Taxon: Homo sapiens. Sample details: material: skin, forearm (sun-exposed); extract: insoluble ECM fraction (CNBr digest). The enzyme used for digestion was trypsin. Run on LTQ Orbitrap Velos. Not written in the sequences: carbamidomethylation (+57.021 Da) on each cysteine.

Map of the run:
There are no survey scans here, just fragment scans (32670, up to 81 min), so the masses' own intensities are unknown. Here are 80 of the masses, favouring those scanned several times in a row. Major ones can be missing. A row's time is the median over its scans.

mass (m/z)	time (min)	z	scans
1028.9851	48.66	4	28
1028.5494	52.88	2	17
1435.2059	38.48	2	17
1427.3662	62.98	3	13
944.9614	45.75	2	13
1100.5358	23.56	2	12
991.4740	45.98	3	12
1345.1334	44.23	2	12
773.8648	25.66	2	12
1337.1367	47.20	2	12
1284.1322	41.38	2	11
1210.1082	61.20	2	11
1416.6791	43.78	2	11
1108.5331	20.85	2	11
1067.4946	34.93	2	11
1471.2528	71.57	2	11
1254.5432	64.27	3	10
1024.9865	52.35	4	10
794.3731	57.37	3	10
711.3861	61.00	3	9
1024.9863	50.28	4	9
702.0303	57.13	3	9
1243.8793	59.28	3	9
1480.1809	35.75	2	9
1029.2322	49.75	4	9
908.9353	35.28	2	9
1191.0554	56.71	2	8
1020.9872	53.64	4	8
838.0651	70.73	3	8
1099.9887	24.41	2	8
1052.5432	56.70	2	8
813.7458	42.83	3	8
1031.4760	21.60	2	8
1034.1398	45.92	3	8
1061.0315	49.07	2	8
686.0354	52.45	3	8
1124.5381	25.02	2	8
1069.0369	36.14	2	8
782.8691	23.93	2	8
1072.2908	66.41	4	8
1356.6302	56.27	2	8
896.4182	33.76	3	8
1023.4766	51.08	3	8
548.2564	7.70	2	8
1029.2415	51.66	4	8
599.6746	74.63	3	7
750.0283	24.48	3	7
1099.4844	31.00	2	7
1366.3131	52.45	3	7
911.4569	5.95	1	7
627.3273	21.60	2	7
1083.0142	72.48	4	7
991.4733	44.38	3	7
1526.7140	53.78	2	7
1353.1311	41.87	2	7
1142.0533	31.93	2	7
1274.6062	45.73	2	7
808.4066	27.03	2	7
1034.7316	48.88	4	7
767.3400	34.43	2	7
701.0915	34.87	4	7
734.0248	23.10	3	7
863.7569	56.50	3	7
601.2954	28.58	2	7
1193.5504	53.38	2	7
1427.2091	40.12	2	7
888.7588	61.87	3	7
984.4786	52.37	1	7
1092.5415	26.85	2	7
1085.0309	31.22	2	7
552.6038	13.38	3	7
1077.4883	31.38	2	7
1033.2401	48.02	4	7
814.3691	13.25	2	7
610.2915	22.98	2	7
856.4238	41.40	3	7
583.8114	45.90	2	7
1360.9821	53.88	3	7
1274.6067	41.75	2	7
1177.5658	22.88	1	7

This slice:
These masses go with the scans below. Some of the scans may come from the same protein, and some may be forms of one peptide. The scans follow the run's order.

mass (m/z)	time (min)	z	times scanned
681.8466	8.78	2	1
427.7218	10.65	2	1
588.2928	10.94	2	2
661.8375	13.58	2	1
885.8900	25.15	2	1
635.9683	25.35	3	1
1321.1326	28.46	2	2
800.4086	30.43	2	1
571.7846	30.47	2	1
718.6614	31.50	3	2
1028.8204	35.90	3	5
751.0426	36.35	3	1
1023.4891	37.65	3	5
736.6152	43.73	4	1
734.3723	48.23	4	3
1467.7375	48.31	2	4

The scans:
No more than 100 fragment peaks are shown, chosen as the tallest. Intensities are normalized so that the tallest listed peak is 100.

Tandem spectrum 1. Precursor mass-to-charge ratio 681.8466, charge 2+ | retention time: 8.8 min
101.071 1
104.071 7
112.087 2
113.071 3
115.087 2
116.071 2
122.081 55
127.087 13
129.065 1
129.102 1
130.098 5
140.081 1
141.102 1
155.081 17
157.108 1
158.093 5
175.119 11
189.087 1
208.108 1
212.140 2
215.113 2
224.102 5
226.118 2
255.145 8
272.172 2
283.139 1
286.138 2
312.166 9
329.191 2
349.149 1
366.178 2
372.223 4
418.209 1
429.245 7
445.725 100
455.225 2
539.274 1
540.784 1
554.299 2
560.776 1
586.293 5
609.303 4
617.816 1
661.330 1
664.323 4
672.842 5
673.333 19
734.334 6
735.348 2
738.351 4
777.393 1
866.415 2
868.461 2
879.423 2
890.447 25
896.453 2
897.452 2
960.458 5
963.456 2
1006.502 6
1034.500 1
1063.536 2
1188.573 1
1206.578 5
Interpretation: GPAGERGAP[+15.9949]GPAGPR
P(correct): 70%
Next best: another sequence or form - 30%
Fragment assignments: 112.087 R-NH3 immonium; 127.087 a2; 155.081 b2; 157.108 y1-H2O; 158.093 y1-NH3; 175.119 y1; 208.108 b3-H2O; 226.118 b3; 255.145 y2-NH3; 272.172 y2; 283.139 b4; 312.166 y3-NH3; 329.191 y3; 540.784 y11^2; 554.299 y6; 560.776 y12-NH3^2; 672.842 p-H2O^2; 673.333 p-NH3^2; 866.415 b10; 963.456 b11; 1006.502 a12; 1034.500 b12; 1063.536 y11-NH3; 1188.573 b14

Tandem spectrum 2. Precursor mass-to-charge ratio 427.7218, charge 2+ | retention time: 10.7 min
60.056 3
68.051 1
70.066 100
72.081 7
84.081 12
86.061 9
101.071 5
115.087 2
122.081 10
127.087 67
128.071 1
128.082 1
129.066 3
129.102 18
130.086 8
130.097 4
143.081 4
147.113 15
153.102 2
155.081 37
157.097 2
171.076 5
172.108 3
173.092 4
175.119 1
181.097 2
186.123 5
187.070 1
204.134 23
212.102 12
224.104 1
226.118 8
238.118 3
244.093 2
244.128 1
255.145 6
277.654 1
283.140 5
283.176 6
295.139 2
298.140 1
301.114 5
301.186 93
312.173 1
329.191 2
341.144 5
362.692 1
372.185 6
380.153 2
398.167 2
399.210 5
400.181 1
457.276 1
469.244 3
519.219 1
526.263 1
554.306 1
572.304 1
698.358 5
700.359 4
Interpretation: GPGADGVPGK
P(correct): 99%
Fragment assignments: 70.066 P immonium; 72.081 V immonium; 84.081 K-NH3 immonium; 101.071 int GA-CO; 127.087 a2; 129.066 int GA; 129.102 y1-H2O; 130.086 y1-NH3; 147.113 y1; 155.081 b2; 157.097 int GV; 186.123 y2-H2O; 187.070 int AD; 204.134 y2; 212.102 b3; 226.118 int PGA; 244.093 int GAD; 255.145 a4; 283.140 b4; 283.176 y3-H2O; 301.114 int GADG; 301.186 y3; 341.144 int PGAD; 380.153 b5-H2O; 398.167 b5; 399.210 y9^2; 457.276 y5; 572.304 y6; 700.359 y8

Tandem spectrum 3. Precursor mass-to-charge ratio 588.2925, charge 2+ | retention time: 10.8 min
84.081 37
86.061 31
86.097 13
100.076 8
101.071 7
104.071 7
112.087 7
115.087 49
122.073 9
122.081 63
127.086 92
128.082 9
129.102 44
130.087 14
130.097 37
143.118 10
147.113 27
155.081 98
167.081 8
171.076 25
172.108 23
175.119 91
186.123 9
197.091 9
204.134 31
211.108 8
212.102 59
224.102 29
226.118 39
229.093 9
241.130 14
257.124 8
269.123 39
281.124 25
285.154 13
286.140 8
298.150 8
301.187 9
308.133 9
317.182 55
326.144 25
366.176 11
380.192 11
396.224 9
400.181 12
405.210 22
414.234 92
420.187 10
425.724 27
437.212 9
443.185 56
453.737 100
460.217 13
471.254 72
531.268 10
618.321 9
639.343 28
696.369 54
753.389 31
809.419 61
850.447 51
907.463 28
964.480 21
Interpretation: GGPGGPGPQGPP[+15.9949]GK
P(correct): 75%
Next best: another sequence or form - 25%
Fragment assignments: 84.081 K-NH3 immonium; 101.071 Q immonium; 129.102 y1-H2O; 130.087 y1-NH3; 147.113 y1; 186.123 y2-H2O; 204.134 y2; 212.102 b3; 241.130 a4; 269.123 b4; 298.150 a5; 308.133 b5-H2O; 317.182 y3; 326.144 b5; 366.176 int PGGPG; 380.192 int PGPQ; 396.224 y4-H2O; 414.234 y4; 425.724 y9^2; 437.212 int PGPQG; 471.254 y5; 531.268 y12^2; 696.369 y7; 753.389 y8; 850.447 y9; 907.463 y10; 964.480 y11

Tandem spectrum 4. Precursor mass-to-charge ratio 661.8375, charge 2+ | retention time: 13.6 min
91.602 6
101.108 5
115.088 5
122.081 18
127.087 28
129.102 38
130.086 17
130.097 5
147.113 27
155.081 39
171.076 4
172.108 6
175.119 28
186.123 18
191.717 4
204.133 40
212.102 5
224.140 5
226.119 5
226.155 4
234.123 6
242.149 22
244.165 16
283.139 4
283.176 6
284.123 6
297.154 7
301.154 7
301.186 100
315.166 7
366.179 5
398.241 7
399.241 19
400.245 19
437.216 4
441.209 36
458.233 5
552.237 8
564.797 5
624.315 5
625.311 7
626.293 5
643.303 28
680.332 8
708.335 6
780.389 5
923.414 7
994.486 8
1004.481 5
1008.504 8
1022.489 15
Compared with scan 2, the neutral mass is about 468.23 Da heavier. The peaks in common include scan 2's y1, y2 and y3. Moved by the same mass: scan 2's b3 to 680.332 (b8 here).
Interpretation: KGEPGGPGADGVPGK
P(correct): 99%
Fragment assignments: 101.108 a1; 129.102 y1-H2O; 130.086 y1-NH3; 147.113 y1; 186.123 b2; 204.133 y2; 212.102 int PGG; 226.119 int PGA; 283.139 int GPGA; 283.176 y3-H2O; 284.123 int GEP; 297.154 b3-H2O; 301.186 y3; 315.166 b3; 366.179 int PGGPG; 437.216 int PGGPGA; 680.332 b8; 780.389 y9-NH3; 923.414 b11; 994.486 a12; 1004.481 b12-H2O; 1008.504 y12; 1022.489 b12

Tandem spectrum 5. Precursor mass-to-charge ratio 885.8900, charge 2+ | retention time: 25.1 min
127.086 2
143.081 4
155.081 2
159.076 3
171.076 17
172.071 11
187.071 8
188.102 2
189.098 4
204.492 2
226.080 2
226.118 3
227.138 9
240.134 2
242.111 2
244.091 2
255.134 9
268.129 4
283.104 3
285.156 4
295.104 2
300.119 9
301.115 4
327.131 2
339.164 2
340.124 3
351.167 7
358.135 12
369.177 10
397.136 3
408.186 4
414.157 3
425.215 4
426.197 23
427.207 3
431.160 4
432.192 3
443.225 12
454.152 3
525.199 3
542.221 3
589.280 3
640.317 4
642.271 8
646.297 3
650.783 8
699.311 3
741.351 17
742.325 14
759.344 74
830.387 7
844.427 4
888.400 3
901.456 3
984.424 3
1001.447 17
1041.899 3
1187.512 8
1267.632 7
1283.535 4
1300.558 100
Interpretation: GENGLP[+15.9949]GENGAP[+15.9949]GP[+15.9949]M[+15.9949]GPR
P(correct): 30%
Next best: GENGLP[+15.9949]GENGAP[+15.9949]GPM[+15.9949]GP[+15.9949]R - 30%; GENGLP[+15.9949]GENGAP[+15.9949]GP[+15.9949]MGP[+15.9949]R - 10%; another sequence or form - 30%
The fragments leave the site open.
Fragment assignments under the best match: 127.086 int GP-CO; 143.081 int P[+15.9949]G-CO; 155.081 int GP; 159.076 a2; 171.076 int P[+15.9949]G; 172.071 int NG; 187.071 b2; 226.080 int EN-H2O; 227.138 int LP[+15.9949]; 242.111 int GAP[+15.9949]; 244.091 int EN; 283.104 b3-H2O; 285.156 int NGL; 300.119 int P[+15.9949]GE; 301.115 b3; 340.124 b4-H2O; 358.135 b4; 431.160 int P[+15.9949]GP[+15.9949]M[+15.9949]; 542.221 int P[+15.9949]GENGA; 589.280 y5; 642.271 y13-NH3^2; 646.297 y6; 650.783 y13^2; 742.325 y7-NH3; 759.344 y7; 830.387 y8; 984.424 y10-NH3; 1001.447 y10; 1187.512 y12; 1283.535 y13-NH3; 1300.558 y13

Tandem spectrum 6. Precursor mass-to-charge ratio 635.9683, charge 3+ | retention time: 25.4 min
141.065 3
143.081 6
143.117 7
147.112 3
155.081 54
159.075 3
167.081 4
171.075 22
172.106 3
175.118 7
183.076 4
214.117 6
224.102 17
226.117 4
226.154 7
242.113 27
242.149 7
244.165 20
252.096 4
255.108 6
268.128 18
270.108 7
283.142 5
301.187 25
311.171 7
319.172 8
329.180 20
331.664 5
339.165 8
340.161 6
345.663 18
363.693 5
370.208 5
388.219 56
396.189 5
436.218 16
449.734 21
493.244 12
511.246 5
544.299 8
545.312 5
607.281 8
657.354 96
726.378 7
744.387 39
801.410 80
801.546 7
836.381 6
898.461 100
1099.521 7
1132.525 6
Interpretation: DGPP[+15.9949]GPAGNTGAPGSP[+15.9949]GVSGPK
P(correct): 30%
Next best: another sequence or form - 70%
Fragment assignments: 141.065 int TG-H2O; 143.081 int P[+15.9949]G-CO; 147.112 y1; 155.081 int GP; 159.075 int TG; 171.075 int P[+15.9949]G; 226.117 int GPA; 226.154 y2-H2O; 242.113 a3; 244.165 y2; 252.096 b3-H2O; 268.128 int GPP[+15.9949]; 270.108 b3; 283.142 int GPAG; 301.187 y3; 329.180 y7^2; 339.165 int P[+15.9949]GPA; 340.161 int PAGN; 363.693 y8-H2O^2; 370.208 y4-H2O; 388.219 y4; 396.189 int P[+15.9949]GPAG; 436.218 int PP[+15.9949]GPA; 449.734 y10^2; 511.246 int PGSP[+15.9949]GV; 657.354 y7; 726.378 y8-H2O; 744.387 y8; 801.410 y9; 898.461 y10

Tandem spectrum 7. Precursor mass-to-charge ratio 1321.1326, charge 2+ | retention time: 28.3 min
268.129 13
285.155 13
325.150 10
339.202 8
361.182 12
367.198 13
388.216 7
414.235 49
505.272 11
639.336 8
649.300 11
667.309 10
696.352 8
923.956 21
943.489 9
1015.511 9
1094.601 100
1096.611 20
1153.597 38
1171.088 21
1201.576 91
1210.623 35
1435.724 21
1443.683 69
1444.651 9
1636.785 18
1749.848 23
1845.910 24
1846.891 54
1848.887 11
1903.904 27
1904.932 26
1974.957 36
Interpretation: GEGGPP[+15.9949]GVAGPP[+15.9949]GGSGPAGPP[+15.9949]GP[+15.9949]QGVKGER
P(correct): 30%
Next best: GEGGPP[+15.9949]GVAGPP[+15.9949]GGSGPAGP[+15.9949]P[+15.9949]GPQGVKGER - 5%; another sequence or form - 65%
The fragments leave the site open.
Fragment assignments under the best match: 268.129 int GPP[+15.9949]; 285.155 int QGV; 325.150 int GGPP[+15.9949]; 361.182 y3; 367.198 int PP[+15.9949]GV; 414.235 int VKGE; 649.300 b8-H2O; 667.309 b8; 923.956 y20^2; 943.489 y9; 1153.597 y11; 1171.088 y26^2; 1210.623 y12; 1435.724 y15; 1636.785 y18; 1749.848 y19; 1846.891 y20; 1903.904 y21; 1974.957 y22

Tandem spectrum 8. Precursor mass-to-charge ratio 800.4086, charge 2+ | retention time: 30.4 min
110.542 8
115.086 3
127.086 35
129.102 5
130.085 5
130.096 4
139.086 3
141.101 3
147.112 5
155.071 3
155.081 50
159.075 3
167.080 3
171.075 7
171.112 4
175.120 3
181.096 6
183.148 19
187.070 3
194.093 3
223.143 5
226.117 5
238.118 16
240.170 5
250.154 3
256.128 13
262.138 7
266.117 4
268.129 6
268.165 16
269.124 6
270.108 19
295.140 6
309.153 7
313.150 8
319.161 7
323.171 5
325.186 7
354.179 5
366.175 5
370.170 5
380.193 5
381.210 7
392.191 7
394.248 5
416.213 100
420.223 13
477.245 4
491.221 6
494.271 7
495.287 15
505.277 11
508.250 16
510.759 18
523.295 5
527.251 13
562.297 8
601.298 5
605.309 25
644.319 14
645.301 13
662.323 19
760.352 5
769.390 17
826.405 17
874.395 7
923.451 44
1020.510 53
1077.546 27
Interpretation: GPTGPIGPPGPAGQPGDK
P(correct): 99%
Fragment assignments: 127.086 a2; 129.102 y1-H2O; 130.085 y1-NH3; 147.112 y1; 155.081 b2; 159.075 int TG; 171.112 int IG; 226.117 int QP; 238.118 b3-H2O; 256.128 b3; 262.138 y2; 268.165 int GPI; 270.108 int PGD; 295.140 b4-H2O; 309.153 int GPPG; 313.150 b4; 319.161 y3; 323.171 int PGPA; 325.186 int GPIG; 354.179 int PAGQ; 380.193 int PGPAG; 392.191 b5-H2O; 416.213 y4; 420.223 int PPGPA; 477.245 int PPGPAG; 505.277 b6-H2O; 508.250 int PGPAGQ; 510.759 y11^2; 523.295 b6; 527.251 y5-NH3; 562.297 b7-H2O; 601.298 y6; 769.390 y8; 826.405 y9; 923.451 y10; 1020.510 y11

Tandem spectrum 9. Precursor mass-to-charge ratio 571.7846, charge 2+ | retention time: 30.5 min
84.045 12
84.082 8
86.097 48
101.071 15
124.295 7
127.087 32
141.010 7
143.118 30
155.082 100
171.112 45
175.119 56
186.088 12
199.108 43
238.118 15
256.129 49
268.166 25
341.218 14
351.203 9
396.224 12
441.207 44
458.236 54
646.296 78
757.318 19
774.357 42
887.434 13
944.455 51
Interpretation: TPGLQGMPGER
P(correct): 99%
Fragment assignments: 84.045 E-H2O immonium; 86.097 L/I immonium; 101.071 Q immonium; 127.087 int PG-CO; 155.082 int PG; 171.112 a2; 175.119 y1; 186.088 int QG; 199.108 b2; 238.118 b3-H2O; 256.129 b3; 268.166 int PGL; 351.203 b4-H2O; 396.224 int PGLQ; 441.207 y4-NH3; 458.236 y4; 646.296 y6; 774.357 y7; 887.434 y8; 944.455 y9

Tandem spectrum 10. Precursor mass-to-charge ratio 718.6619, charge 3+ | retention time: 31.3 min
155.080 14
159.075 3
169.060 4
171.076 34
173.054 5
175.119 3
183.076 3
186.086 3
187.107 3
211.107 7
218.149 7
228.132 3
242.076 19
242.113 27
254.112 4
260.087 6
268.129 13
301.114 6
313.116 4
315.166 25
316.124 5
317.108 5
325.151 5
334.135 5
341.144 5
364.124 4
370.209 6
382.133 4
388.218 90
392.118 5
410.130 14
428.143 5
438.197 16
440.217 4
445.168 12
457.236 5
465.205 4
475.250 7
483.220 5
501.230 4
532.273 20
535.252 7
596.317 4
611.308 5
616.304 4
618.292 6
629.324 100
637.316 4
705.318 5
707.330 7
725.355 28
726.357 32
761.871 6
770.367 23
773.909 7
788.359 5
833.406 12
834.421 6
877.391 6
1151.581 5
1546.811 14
Interpretation: GSDGQP[+15.9949]GPP[+15.9949]GPP[+15.9949]GTAGFPGSP[+15.9949]GAK
P(correct): 30%
Next best: another sequence or form - 70%
Fragment assignments: 155.080 int GP; 159.075 int GT; 171.076 int P[+15.9949]G; 173.054 int DG; 186.086 int GQ; 211.107 int PP[+15.9949]; 218.149 y2; 242.076 b3-H2O; 242.113 int QP[+15.9949]; 260.087 b3; 268.129 int P[+15.9949]GP; 301.114 int DGQ; 315.166 y7^2; 317.108 b4; 325.151 int GPP[+15.9949]G; 370.209 y4-H2O; 388.218 y4; 428.143 b5-NH3; 438.197 int P[+15.9949]GPP[+15.9949]G; 445.168 b5; 457.236 y5-H2O; 475.250 y5; 483.220 int PGSP[+15.9949]GA; 532.273 y6; 535.252 int P[+15.9949]GPP[+15.9949]GP; 611.308 y7-H2O; 629.324 y7; 770.367 y17^2; 833.406 y9

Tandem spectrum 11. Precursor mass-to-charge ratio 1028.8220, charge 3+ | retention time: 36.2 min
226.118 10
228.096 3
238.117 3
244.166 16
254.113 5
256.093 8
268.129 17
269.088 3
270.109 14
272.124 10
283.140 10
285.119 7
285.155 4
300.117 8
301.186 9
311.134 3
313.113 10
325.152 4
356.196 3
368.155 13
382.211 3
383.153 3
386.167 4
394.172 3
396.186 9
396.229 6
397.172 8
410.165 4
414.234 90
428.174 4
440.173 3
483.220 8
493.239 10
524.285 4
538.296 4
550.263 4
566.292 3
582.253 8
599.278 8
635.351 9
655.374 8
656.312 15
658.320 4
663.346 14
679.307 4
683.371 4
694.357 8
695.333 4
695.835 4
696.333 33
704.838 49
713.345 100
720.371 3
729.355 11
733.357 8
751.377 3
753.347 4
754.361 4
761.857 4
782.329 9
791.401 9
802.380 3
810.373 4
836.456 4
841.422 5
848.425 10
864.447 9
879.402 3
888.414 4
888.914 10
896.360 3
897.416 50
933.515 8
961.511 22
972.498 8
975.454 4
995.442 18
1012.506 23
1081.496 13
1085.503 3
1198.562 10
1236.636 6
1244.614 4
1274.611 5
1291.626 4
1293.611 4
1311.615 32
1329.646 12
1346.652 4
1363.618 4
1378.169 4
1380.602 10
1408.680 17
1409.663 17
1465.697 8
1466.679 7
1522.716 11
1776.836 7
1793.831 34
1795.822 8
Interpretation: GDTGPP[+15.9949]GPQGLQGLP[+15.9949]GTGGPP[+15.9949]GENGKP[+15.9949]GEP[+15.9949]GPK
P(correct): 20%
Next best: GDTGPPGP[+15.9949]QGLQGLP[+15.9949]GTGGPP[+15.9949]GENGKP[+15.9949]GEP[+15.9949]GPK - 15%; another sequence or form - 65%
The fragments leave the site open.
Fragment assignments under the best match: 226.118 int PQ; 244.166 y2; 254.113 int P[+15.9949]GT-H2O; 256.093 b3-H2O; 268.129 int GPP[+15.9949]; 272.124 int P[+15.9949]GT; 283.140 int GPQ; 300.117 int P[+15.9949]GE; 301.186 y3; 313.113 b4-H2O; 325.152 int GPP[+15.9949]G; 386.167 int P[+15.9949]GTGG; 396.186 int P[+15.9949]GPQ; 397.172 int PP[+15.9949]GE; 410.165 b5-H2O; 414.234 y4; 428.174 b5; 483.220 int P[+15.9949]GTGGP; 493.239 int PP[+15.9949]GPQ; 524.285 int PQGLQ; 550.263 int PP[+15.9949]GPQG; 566.292 int P[+15.9949]GPQGL; 599.278 int P[+15.9949]GENGK; 656.312 y13^2; 695.333 y7-H2O; 695.835 y14-H2O^2; 704.838 y14^2; 713.345 y7; 733.357 y15^2; 753.347 y16-NH3^2; 761.857 y16^2; 888.414 y19-H2O^2; 888.914 y19-NH3^2; 897.416 y19^2; 975.454 b11-H2O; 1012.506 y10; 1198.562 y12; 1274.611 b14-NH3; 1291.626 b14; 1293.611 y13-H2O; 1311.615 y13; 1408.680 y14; 1465.697 y15; 1522.716 y16; 1793.831 y19

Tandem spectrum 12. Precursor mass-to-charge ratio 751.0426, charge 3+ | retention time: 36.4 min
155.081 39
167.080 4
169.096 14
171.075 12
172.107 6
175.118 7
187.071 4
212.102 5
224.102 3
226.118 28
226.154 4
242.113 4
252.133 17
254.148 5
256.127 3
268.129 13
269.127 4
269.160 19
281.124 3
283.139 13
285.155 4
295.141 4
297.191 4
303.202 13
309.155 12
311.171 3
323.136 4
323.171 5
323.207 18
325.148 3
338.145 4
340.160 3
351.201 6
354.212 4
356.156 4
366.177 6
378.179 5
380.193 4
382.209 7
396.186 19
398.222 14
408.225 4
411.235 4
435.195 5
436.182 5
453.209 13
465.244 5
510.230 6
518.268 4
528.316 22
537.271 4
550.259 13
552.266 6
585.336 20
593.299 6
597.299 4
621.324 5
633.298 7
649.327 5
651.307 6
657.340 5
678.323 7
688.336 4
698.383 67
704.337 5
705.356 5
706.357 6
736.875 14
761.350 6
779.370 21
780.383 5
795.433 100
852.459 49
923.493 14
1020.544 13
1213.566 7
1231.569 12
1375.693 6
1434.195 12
Interpretation: GEGGPPGVAGPPGGSGPAGPP[+15.9949]GPQGVK
P(correct): 40%
Next best: another sequence or form - 60%
Fragment assignments: 155.081 int GP; 169.096 int PA; 171.075 int P[+15.9949]G; 187.071 b2; 212.102 int GGP; 224.102 int SGP-H2O; 226.118 int PQ; 242.113 int SGP; 252.133 int GPP; 254.148 int PGV; 268.129 int GPP[+15.9949]; 283.139 int GPQ; 285.155 int QGV; 303.202 y3; 309.155 int GGPP; 323.171 int AGPP; 325.148 int GPP[+15.9949]G; 340.160 int GPQG; 351.201 int PPGV; 356.156 int PGGSG; 382.209 int PQGV; 396.186 int P[+15.9949]GPQ; 398.222 y8^2; 453.209 int P[+15.9949]GPQG; 528.316 y5; 550.259 int PP[+15.9949]GPQG; 585.336 y6; 633.298 b8-H2O; 651.307 b8; 698.383 y7; 704.337 b9-H2O; 736.875 y17^2; 761.350 b10-H2O; 779.370 b10; 795.433 y8; 852.459 y9; 923.493 y10; 1020.544 y11; 1213.566 b16-H2O; 1231.569 b16; 1375.693 y16

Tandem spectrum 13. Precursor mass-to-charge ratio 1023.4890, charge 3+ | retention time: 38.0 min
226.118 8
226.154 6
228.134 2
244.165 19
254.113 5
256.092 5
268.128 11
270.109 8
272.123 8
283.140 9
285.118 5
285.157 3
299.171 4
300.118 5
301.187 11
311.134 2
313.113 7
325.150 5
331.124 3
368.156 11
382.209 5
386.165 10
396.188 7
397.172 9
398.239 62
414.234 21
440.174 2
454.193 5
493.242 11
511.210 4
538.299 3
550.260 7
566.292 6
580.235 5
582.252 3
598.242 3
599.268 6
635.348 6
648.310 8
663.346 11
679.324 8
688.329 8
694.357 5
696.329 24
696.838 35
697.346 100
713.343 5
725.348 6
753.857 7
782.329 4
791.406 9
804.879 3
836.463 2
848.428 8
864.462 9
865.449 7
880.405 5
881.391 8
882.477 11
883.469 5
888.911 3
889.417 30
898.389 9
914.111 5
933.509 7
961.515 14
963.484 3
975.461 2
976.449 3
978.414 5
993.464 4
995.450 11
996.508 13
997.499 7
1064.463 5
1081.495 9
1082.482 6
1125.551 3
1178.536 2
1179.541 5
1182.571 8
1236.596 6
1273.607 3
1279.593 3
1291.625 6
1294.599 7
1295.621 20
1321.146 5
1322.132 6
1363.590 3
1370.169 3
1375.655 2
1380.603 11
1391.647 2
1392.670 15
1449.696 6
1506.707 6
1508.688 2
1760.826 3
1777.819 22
Interpretation: GDTGPP[+15.9949]GPQGLQGLP[+15.9949]GTGGPP[+15.9949]GENGKP[+15.9949]GEPGPK
P(correct): 65%
Next best: GDTGPP[+15.9949]GPQGLQGLP[+15.9949]GTGGPP[+15.9949]GENGKPGEP[+15.9949]GPK - 5%; another sequence or form - 30%
The fragments leave the site open.
Fragment assignments under the best match: 226.118 int PQ; 226.154 y2-H2O; 244.165 y2; 254.113 int P[+15.9949]GT-H2O; 256.092 b3-H2O; 268.128 int GPP[+15.9949]; 272.123 int P[+15.9949]GT; 283.140 int GPQ; 299.171 int QGL; 300.118 int P[+15.9949]GE; 301.187 y3; 313.113 b4-H2O; 325.150 int GPP[+15.9949]G; 331.124 b4; 386.165 int P[+15.9949]GTGG; 396.188 int P[+15.9949]GPQ; 397.172 int PP[+15.9949]GE; 398.239 y4; 454.193 int P[+15.9949]GEPG; 493.242 int PP[+15.9949]GPQ; 511.210 int PP[+15.9949]GEN; 550.260 int PP[+15.9949]GPQG; 566.292 y6-H2O; 580.235 b7-H2O; 598.242 b7; 648.310 y13^2; 688.329 y14-NH3^2; 696.838 y14^2; 697.346 y7; 725.348 y15^2; 753.857 y16^2; 864.462 y9-H2O; 865.449 y9-NH3; 880.405 y19-H2O^2; 882.477 y9; 889.417 y19^2; 975.461 b11-H2O; 993.464 b11; 996.508 y10; 1125.551 y11; 1178.536 b13; 1182.571 y12; 1273.607 b14-H2O; 1291.625 b14; 1295.621 y13; 1321.146 y28^2; 1375.655 y14-NH3; 1392.670 y14; 1449.696 y15; 1506.707 y16; 1760.826 y19-NH3; 1777.819 y19

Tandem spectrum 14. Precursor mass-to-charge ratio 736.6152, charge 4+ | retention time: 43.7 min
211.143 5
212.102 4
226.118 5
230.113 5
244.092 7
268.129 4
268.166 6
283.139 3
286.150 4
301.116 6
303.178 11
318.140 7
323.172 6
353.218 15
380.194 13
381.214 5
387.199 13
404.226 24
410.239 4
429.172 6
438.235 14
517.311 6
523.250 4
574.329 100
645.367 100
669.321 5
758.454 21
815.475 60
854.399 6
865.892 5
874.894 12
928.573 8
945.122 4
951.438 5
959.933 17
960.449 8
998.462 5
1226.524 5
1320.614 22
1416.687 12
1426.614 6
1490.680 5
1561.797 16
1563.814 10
Interpretation: not identified

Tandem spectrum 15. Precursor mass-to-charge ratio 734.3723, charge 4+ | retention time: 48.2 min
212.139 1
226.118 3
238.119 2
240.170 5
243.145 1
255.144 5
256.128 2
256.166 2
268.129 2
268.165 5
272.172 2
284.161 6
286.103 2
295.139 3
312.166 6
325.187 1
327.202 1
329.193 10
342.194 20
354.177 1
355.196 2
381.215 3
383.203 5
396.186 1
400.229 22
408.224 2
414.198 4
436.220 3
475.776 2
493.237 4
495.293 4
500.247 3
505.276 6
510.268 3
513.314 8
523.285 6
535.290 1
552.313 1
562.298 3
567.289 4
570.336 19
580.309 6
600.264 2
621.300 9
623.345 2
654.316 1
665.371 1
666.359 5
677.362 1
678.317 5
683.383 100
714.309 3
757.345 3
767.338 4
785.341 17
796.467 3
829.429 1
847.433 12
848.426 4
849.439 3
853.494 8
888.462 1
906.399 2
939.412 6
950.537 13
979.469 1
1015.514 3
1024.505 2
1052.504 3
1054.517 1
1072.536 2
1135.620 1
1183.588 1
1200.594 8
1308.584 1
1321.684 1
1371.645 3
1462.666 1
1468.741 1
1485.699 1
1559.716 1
Interpretation: GPTGPIGPP[+15.9949]GPAGQP[+15.9949]GDKGEGGAPGLP[+15.9949]GIAGPR
P(correct): 75%
Next best: another sequence or form - 25%
Fragment assignments: 226.118 int GPA; 238.119 b3-H2O; 255.144 y2-NH3; 256.128 b3; 268.129 int GPP[+15.9949]; 268.165 int GPI; 272.172 y2; 284.161 int GLP[+15.9949]; 286.103 int P[+15.9949]GD; 295.139 b4-H2O; 312.166 y3-NH3; 325.187 int GPIG; 329.193 y3; 342.194 y7^2; 354.177 int PAGQ; 355.196 int P[+15.9949]GIA; 381.215 int IGPP[+15.9949]; 383.203 y4-NH3; 396.186 int P[+15.9949]GPAG; 400.229 y4; 414.198 int P[+15.9949]GDK; 436.220 int PP[+15.9949]GPA; 475.776 y10^2; 493.237 int PP[+15.9949]GPAG; 495.293 a6; 505.276 b6-H2O; 513.314 y5; 523.285 b6; 535.290 int PIGPP[+15.9949]G; 552.313 a7; 562.298 b7-H2O; 570.336 y6; 580.309 b7; 600.264 int P[+15.9949]GDKGE; 666.359 y7-NH3; 677.362 b8; 683.383 y7; 796.467 y8; 829.429 b10-H2O; 847.433 b10; 853.494 y9; 950.537 y10; 1015.514 b12; 1054.517 b13-H2O; 1072.536 b13; 1135.620 y13; 1183.588 b14-NH3; 1200.594 b14; 1321.684 y15; 1485.699 b17

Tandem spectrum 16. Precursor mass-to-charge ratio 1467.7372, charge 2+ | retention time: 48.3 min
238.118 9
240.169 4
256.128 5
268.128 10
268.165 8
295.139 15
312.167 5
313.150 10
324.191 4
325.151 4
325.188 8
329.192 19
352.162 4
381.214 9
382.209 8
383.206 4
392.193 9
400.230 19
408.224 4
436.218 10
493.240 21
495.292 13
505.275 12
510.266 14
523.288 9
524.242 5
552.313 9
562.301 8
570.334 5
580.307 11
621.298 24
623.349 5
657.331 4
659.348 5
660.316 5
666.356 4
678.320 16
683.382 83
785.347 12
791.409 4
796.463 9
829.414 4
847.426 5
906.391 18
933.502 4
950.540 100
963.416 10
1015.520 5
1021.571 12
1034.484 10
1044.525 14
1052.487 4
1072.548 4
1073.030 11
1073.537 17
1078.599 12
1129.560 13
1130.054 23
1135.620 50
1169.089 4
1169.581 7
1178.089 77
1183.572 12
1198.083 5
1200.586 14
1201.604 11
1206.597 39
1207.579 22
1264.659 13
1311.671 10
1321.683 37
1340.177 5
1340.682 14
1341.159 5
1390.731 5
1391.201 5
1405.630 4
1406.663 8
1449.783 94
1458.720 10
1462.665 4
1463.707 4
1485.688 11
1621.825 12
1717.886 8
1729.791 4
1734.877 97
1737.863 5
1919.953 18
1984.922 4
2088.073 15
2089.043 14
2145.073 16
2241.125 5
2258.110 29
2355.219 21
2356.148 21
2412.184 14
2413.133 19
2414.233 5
Relative to scan 8, this peptide measures about 1334.66 Da heavier. Shared peaks include that scan's b3, b4 and b6. Moved by the same mass, divided by the ion's charge: scan 8's y10 to 2258.110 (y25 here), y11^2 to 1178.089 (y26^2 here).
Interpretation: GPTGPIGPP[+15.9949]GPAGQP[+15.9949]GDKGEGGAPGLP[+15.9949]GIAGPR
P(correct): 90%
Fragment assignments: 238.118 b3-H2O; 256.128 b3; 268.128 int GPP[+15.9949]; 268.165 int GPI; 295.139 b4-H2O; 312.167 y3-NH3; 313.150 b4; 325.151 int GPP[+15.9949]G; 325.188 int GPIG; 329.192 y3; 381.214 int IGPP[+15.9949]; 383.206 y4-NH3; 392.193 b5-H2O; 400.230 y4; 436.218 int PP[+15.9949]GPA; 493.240 int PP[+15.9949]GPAG; 495.292 a6; 505.275 b6-H2O; 523.288 b6; 524.242 int P[+15.9949]GPAGQ; 552.313 a7; 562.301 b7-H2O; 570.334 y6; 580.307 b7; 659.348 b8-H2O; 666.356 y7-NH3; 683.382 y7; 796.463 y8; 829.414 b10-H2O; 847.426 b10; 950.540 y10; 1015.520 b12; 1021.571 y11; 1044.525 y23^2; 1072.548 b13; 1073.030 y24^2; 1073.537 y24^2 13C; 1078.599 y12; 1129.560 y25^2; 1130.054 y25^2 13C; 1135.620 y13; 1169.089 y26-H2O^2; 1169.581 y26-NH3^2; 1178.089 y26^2; 1183.572 b14-NH3; 1198.083 y27-NH3^2; 1206.597 y27^2; 1264.659 y14; 1311.671 y29^2; 1321.683 y15; 1340.177 y30^2; 1340.682 y30^2 13C; 1449.783 y16; 1458.720 p-H2O^2; 1485.688 b17; 1621.825 y18; 1734.877 y19; 1919.953 y21; 1984.922 b23; 2145.073 y24; 2258.110 y25; 2412.184 y27

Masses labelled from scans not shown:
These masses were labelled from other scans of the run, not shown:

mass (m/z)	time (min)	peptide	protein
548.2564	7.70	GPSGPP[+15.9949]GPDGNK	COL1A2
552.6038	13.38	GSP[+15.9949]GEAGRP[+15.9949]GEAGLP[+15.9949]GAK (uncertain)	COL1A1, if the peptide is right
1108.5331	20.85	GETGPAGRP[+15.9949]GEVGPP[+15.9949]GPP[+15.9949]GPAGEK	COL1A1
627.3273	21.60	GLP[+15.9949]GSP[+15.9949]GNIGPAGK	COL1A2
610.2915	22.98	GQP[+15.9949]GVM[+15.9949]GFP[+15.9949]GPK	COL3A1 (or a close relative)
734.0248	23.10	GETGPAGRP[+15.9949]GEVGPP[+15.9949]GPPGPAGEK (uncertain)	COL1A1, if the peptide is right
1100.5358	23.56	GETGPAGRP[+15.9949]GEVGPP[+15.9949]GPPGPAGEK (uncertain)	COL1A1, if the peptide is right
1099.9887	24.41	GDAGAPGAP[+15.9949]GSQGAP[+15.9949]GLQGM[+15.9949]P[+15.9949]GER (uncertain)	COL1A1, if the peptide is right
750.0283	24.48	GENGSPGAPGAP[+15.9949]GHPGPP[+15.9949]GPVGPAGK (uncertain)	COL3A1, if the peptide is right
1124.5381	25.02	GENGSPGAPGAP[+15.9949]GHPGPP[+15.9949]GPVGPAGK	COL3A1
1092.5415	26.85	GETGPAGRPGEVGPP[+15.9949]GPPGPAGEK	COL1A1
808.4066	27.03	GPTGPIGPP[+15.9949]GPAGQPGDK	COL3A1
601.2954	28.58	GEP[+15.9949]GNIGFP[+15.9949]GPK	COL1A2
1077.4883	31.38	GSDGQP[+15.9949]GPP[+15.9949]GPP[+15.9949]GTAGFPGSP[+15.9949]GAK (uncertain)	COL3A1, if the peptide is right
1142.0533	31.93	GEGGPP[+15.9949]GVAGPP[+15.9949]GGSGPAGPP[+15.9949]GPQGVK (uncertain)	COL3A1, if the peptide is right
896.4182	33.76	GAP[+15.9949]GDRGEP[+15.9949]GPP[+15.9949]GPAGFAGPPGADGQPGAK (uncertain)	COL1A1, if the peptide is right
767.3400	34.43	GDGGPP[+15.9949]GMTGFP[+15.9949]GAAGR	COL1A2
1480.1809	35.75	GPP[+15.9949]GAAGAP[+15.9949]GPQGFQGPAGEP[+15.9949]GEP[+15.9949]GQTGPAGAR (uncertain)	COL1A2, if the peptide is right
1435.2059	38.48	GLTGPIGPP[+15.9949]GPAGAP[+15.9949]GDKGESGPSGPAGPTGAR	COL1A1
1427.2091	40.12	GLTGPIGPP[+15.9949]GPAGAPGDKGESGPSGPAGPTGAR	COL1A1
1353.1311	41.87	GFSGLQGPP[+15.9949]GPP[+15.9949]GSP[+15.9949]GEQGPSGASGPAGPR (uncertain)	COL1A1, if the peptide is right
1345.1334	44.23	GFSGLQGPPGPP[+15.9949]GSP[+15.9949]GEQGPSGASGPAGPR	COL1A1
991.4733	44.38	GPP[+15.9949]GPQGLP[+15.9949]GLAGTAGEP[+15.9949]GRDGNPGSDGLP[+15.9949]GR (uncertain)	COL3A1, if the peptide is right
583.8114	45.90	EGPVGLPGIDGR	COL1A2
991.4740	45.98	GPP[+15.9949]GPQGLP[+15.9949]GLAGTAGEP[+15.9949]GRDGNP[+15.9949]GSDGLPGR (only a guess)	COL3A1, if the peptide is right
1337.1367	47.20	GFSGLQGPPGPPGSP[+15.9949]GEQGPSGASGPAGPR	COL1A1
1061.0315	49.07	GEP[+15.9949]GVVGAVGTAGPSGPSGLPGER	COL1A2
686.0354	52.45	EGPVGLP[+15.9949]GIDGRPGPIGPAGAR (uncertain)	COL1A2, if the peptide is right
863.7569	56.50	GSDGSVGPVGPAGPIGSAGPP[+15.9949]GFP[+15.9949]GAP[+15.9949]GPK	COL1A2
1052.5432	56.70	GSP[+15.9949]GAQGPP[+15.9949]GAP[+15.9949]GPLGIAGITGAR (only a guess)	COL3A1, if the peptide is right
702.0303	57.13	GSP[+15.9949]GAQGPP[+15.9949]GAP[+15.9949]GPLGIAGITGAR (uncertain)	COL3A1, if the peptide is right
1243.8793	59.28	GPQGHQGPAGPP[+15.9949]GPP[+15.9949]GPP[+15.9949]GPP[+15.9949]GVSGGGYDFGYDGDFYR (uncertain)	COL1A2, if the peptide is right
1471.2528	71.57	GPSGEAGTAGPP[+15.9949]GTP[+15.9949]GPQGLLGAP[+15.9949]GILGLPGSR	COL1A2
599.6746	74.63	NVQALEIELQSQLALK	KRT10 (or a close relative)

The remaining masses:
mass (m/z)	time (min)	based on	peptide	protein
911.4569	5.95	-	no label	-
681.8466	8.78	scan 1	GPAGERGAP[+15.9949]GPAGPR (uncertain)	COL3A1, if the peptide is right
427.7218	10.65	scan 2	GPGADGVPGK	COL3A1
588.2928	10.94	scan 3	GGPGGPGPQGPP[+15.9949]GK (uncertain)	COL3A1, if the peptide is right
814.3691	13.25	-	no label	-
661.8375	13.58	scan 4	KGEPGGPGADGVPGK	COL3A1
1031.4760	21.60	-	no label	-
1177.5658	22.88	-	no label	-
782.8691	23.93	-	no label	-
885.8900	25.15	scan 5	GENGLP[+15.9949]GENGAP[+15.9949]GP[+15.9949]M[+15.9949]GPR (only a guess)	COL3A1, if the peptide is right
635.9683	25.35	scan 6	DGPP[+15.9949]GPAGNTGAPGSP[+15.9949]GVSGPK (only a guess)	COL3A1, if the peptide is right
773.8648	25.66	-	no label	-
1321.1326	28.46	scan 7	GEGGPP[+15.9949]GVAGPP[+15.9949]GGSGPAGPP[+15.9949]GP[+15.9949]QGVKGER (only a guess)	COL3A1, if the peptide is right
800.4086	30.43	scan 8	GPTGPIGPPGPAGQPGDK	COL3A1
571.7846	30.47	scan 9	TPGLQGMPGER	COL3A1
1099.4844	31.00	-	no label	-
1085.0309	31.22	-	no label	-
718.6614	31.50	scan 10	GSDGQP[+15.9949]GPP[+15.9949]GPP[+15.9949]GTAGFPGSP[+15.9949]GAK (only a guess)	COL3A1, if the peptide is right
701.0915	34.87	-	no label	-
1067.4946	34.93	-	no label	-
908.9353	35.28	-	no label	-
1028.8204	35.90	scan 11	GDTGPP[+15.9949]GPQGLQGLP[+15.9949]GTGGPP[+15.9949]GENGKP[+15.9949]GEP[+15.9949]GPK (only a guess)	COL3A1, if the peptide is right
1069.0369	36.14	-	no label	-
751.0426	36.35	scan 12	GEGGPPGVAGPPGGSGPAGPP[+15.9949]GPQGVK (only a guess)	COL3A1, if the peptide is right
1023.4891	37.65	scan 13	GDTGPP[+15.9949]GPQGLQGLP[+15.9949]GTGGPP[+15.9949]GENGKP[+15.9949]GEPGPK (uncertain)	COL3A1, if the peptide is right
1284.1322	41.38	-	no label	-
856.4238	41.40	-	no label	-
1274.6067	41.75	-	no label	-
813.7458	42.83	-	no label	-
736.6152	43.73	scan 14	no label	-
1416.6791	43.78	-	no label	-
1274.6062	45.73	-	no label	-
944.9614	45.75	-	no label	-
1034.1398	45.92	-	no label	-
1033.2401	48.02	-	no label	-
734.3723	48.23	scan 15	GPTGPIGPP[+15.9949]GPAGQP[+15.9949]GDKGEGGAPGLP[+15.9949]GIAGPR (uncertain)	COL3A1, if the peptide is right
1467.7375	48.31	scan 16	GPTGPIGPP[+15.9949]GPAGQP[+15.9949]GDKGEGGAPGLP[+15.9949]GIAGPR	COL3A1
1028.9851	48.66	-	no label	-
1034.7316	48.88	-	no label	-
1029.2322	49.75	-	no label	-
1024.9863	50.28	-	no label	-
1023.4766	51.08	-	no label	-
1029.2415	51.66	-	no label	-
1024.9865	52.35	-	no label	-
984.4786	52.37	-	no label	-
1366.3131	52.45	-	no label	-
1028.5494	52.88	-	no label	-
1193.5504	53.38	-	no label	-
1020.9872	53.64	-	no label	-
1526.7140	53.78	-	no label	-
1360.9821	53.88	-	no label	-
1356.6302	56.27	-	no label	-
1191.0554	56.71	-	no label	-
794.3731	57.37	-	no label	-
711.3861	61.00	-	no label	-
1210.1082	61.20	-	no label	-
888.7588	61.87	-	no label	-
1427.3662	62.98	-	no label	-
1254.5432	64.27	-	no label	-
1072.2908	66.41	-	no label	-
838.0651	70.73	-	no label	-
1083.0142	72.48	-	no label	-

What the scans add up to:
- Scans 2, 4, 8, 9 and 16: 5 peptides of Collagen alpha-1(III) chain (COL3A1, P02461). These scans cover residues 721-731, 743-757 and 762-794 of its 1466 residues. Scans 1, 3, 5, 6, 7, 10, 11, 12, 13 and 15 may belong here too.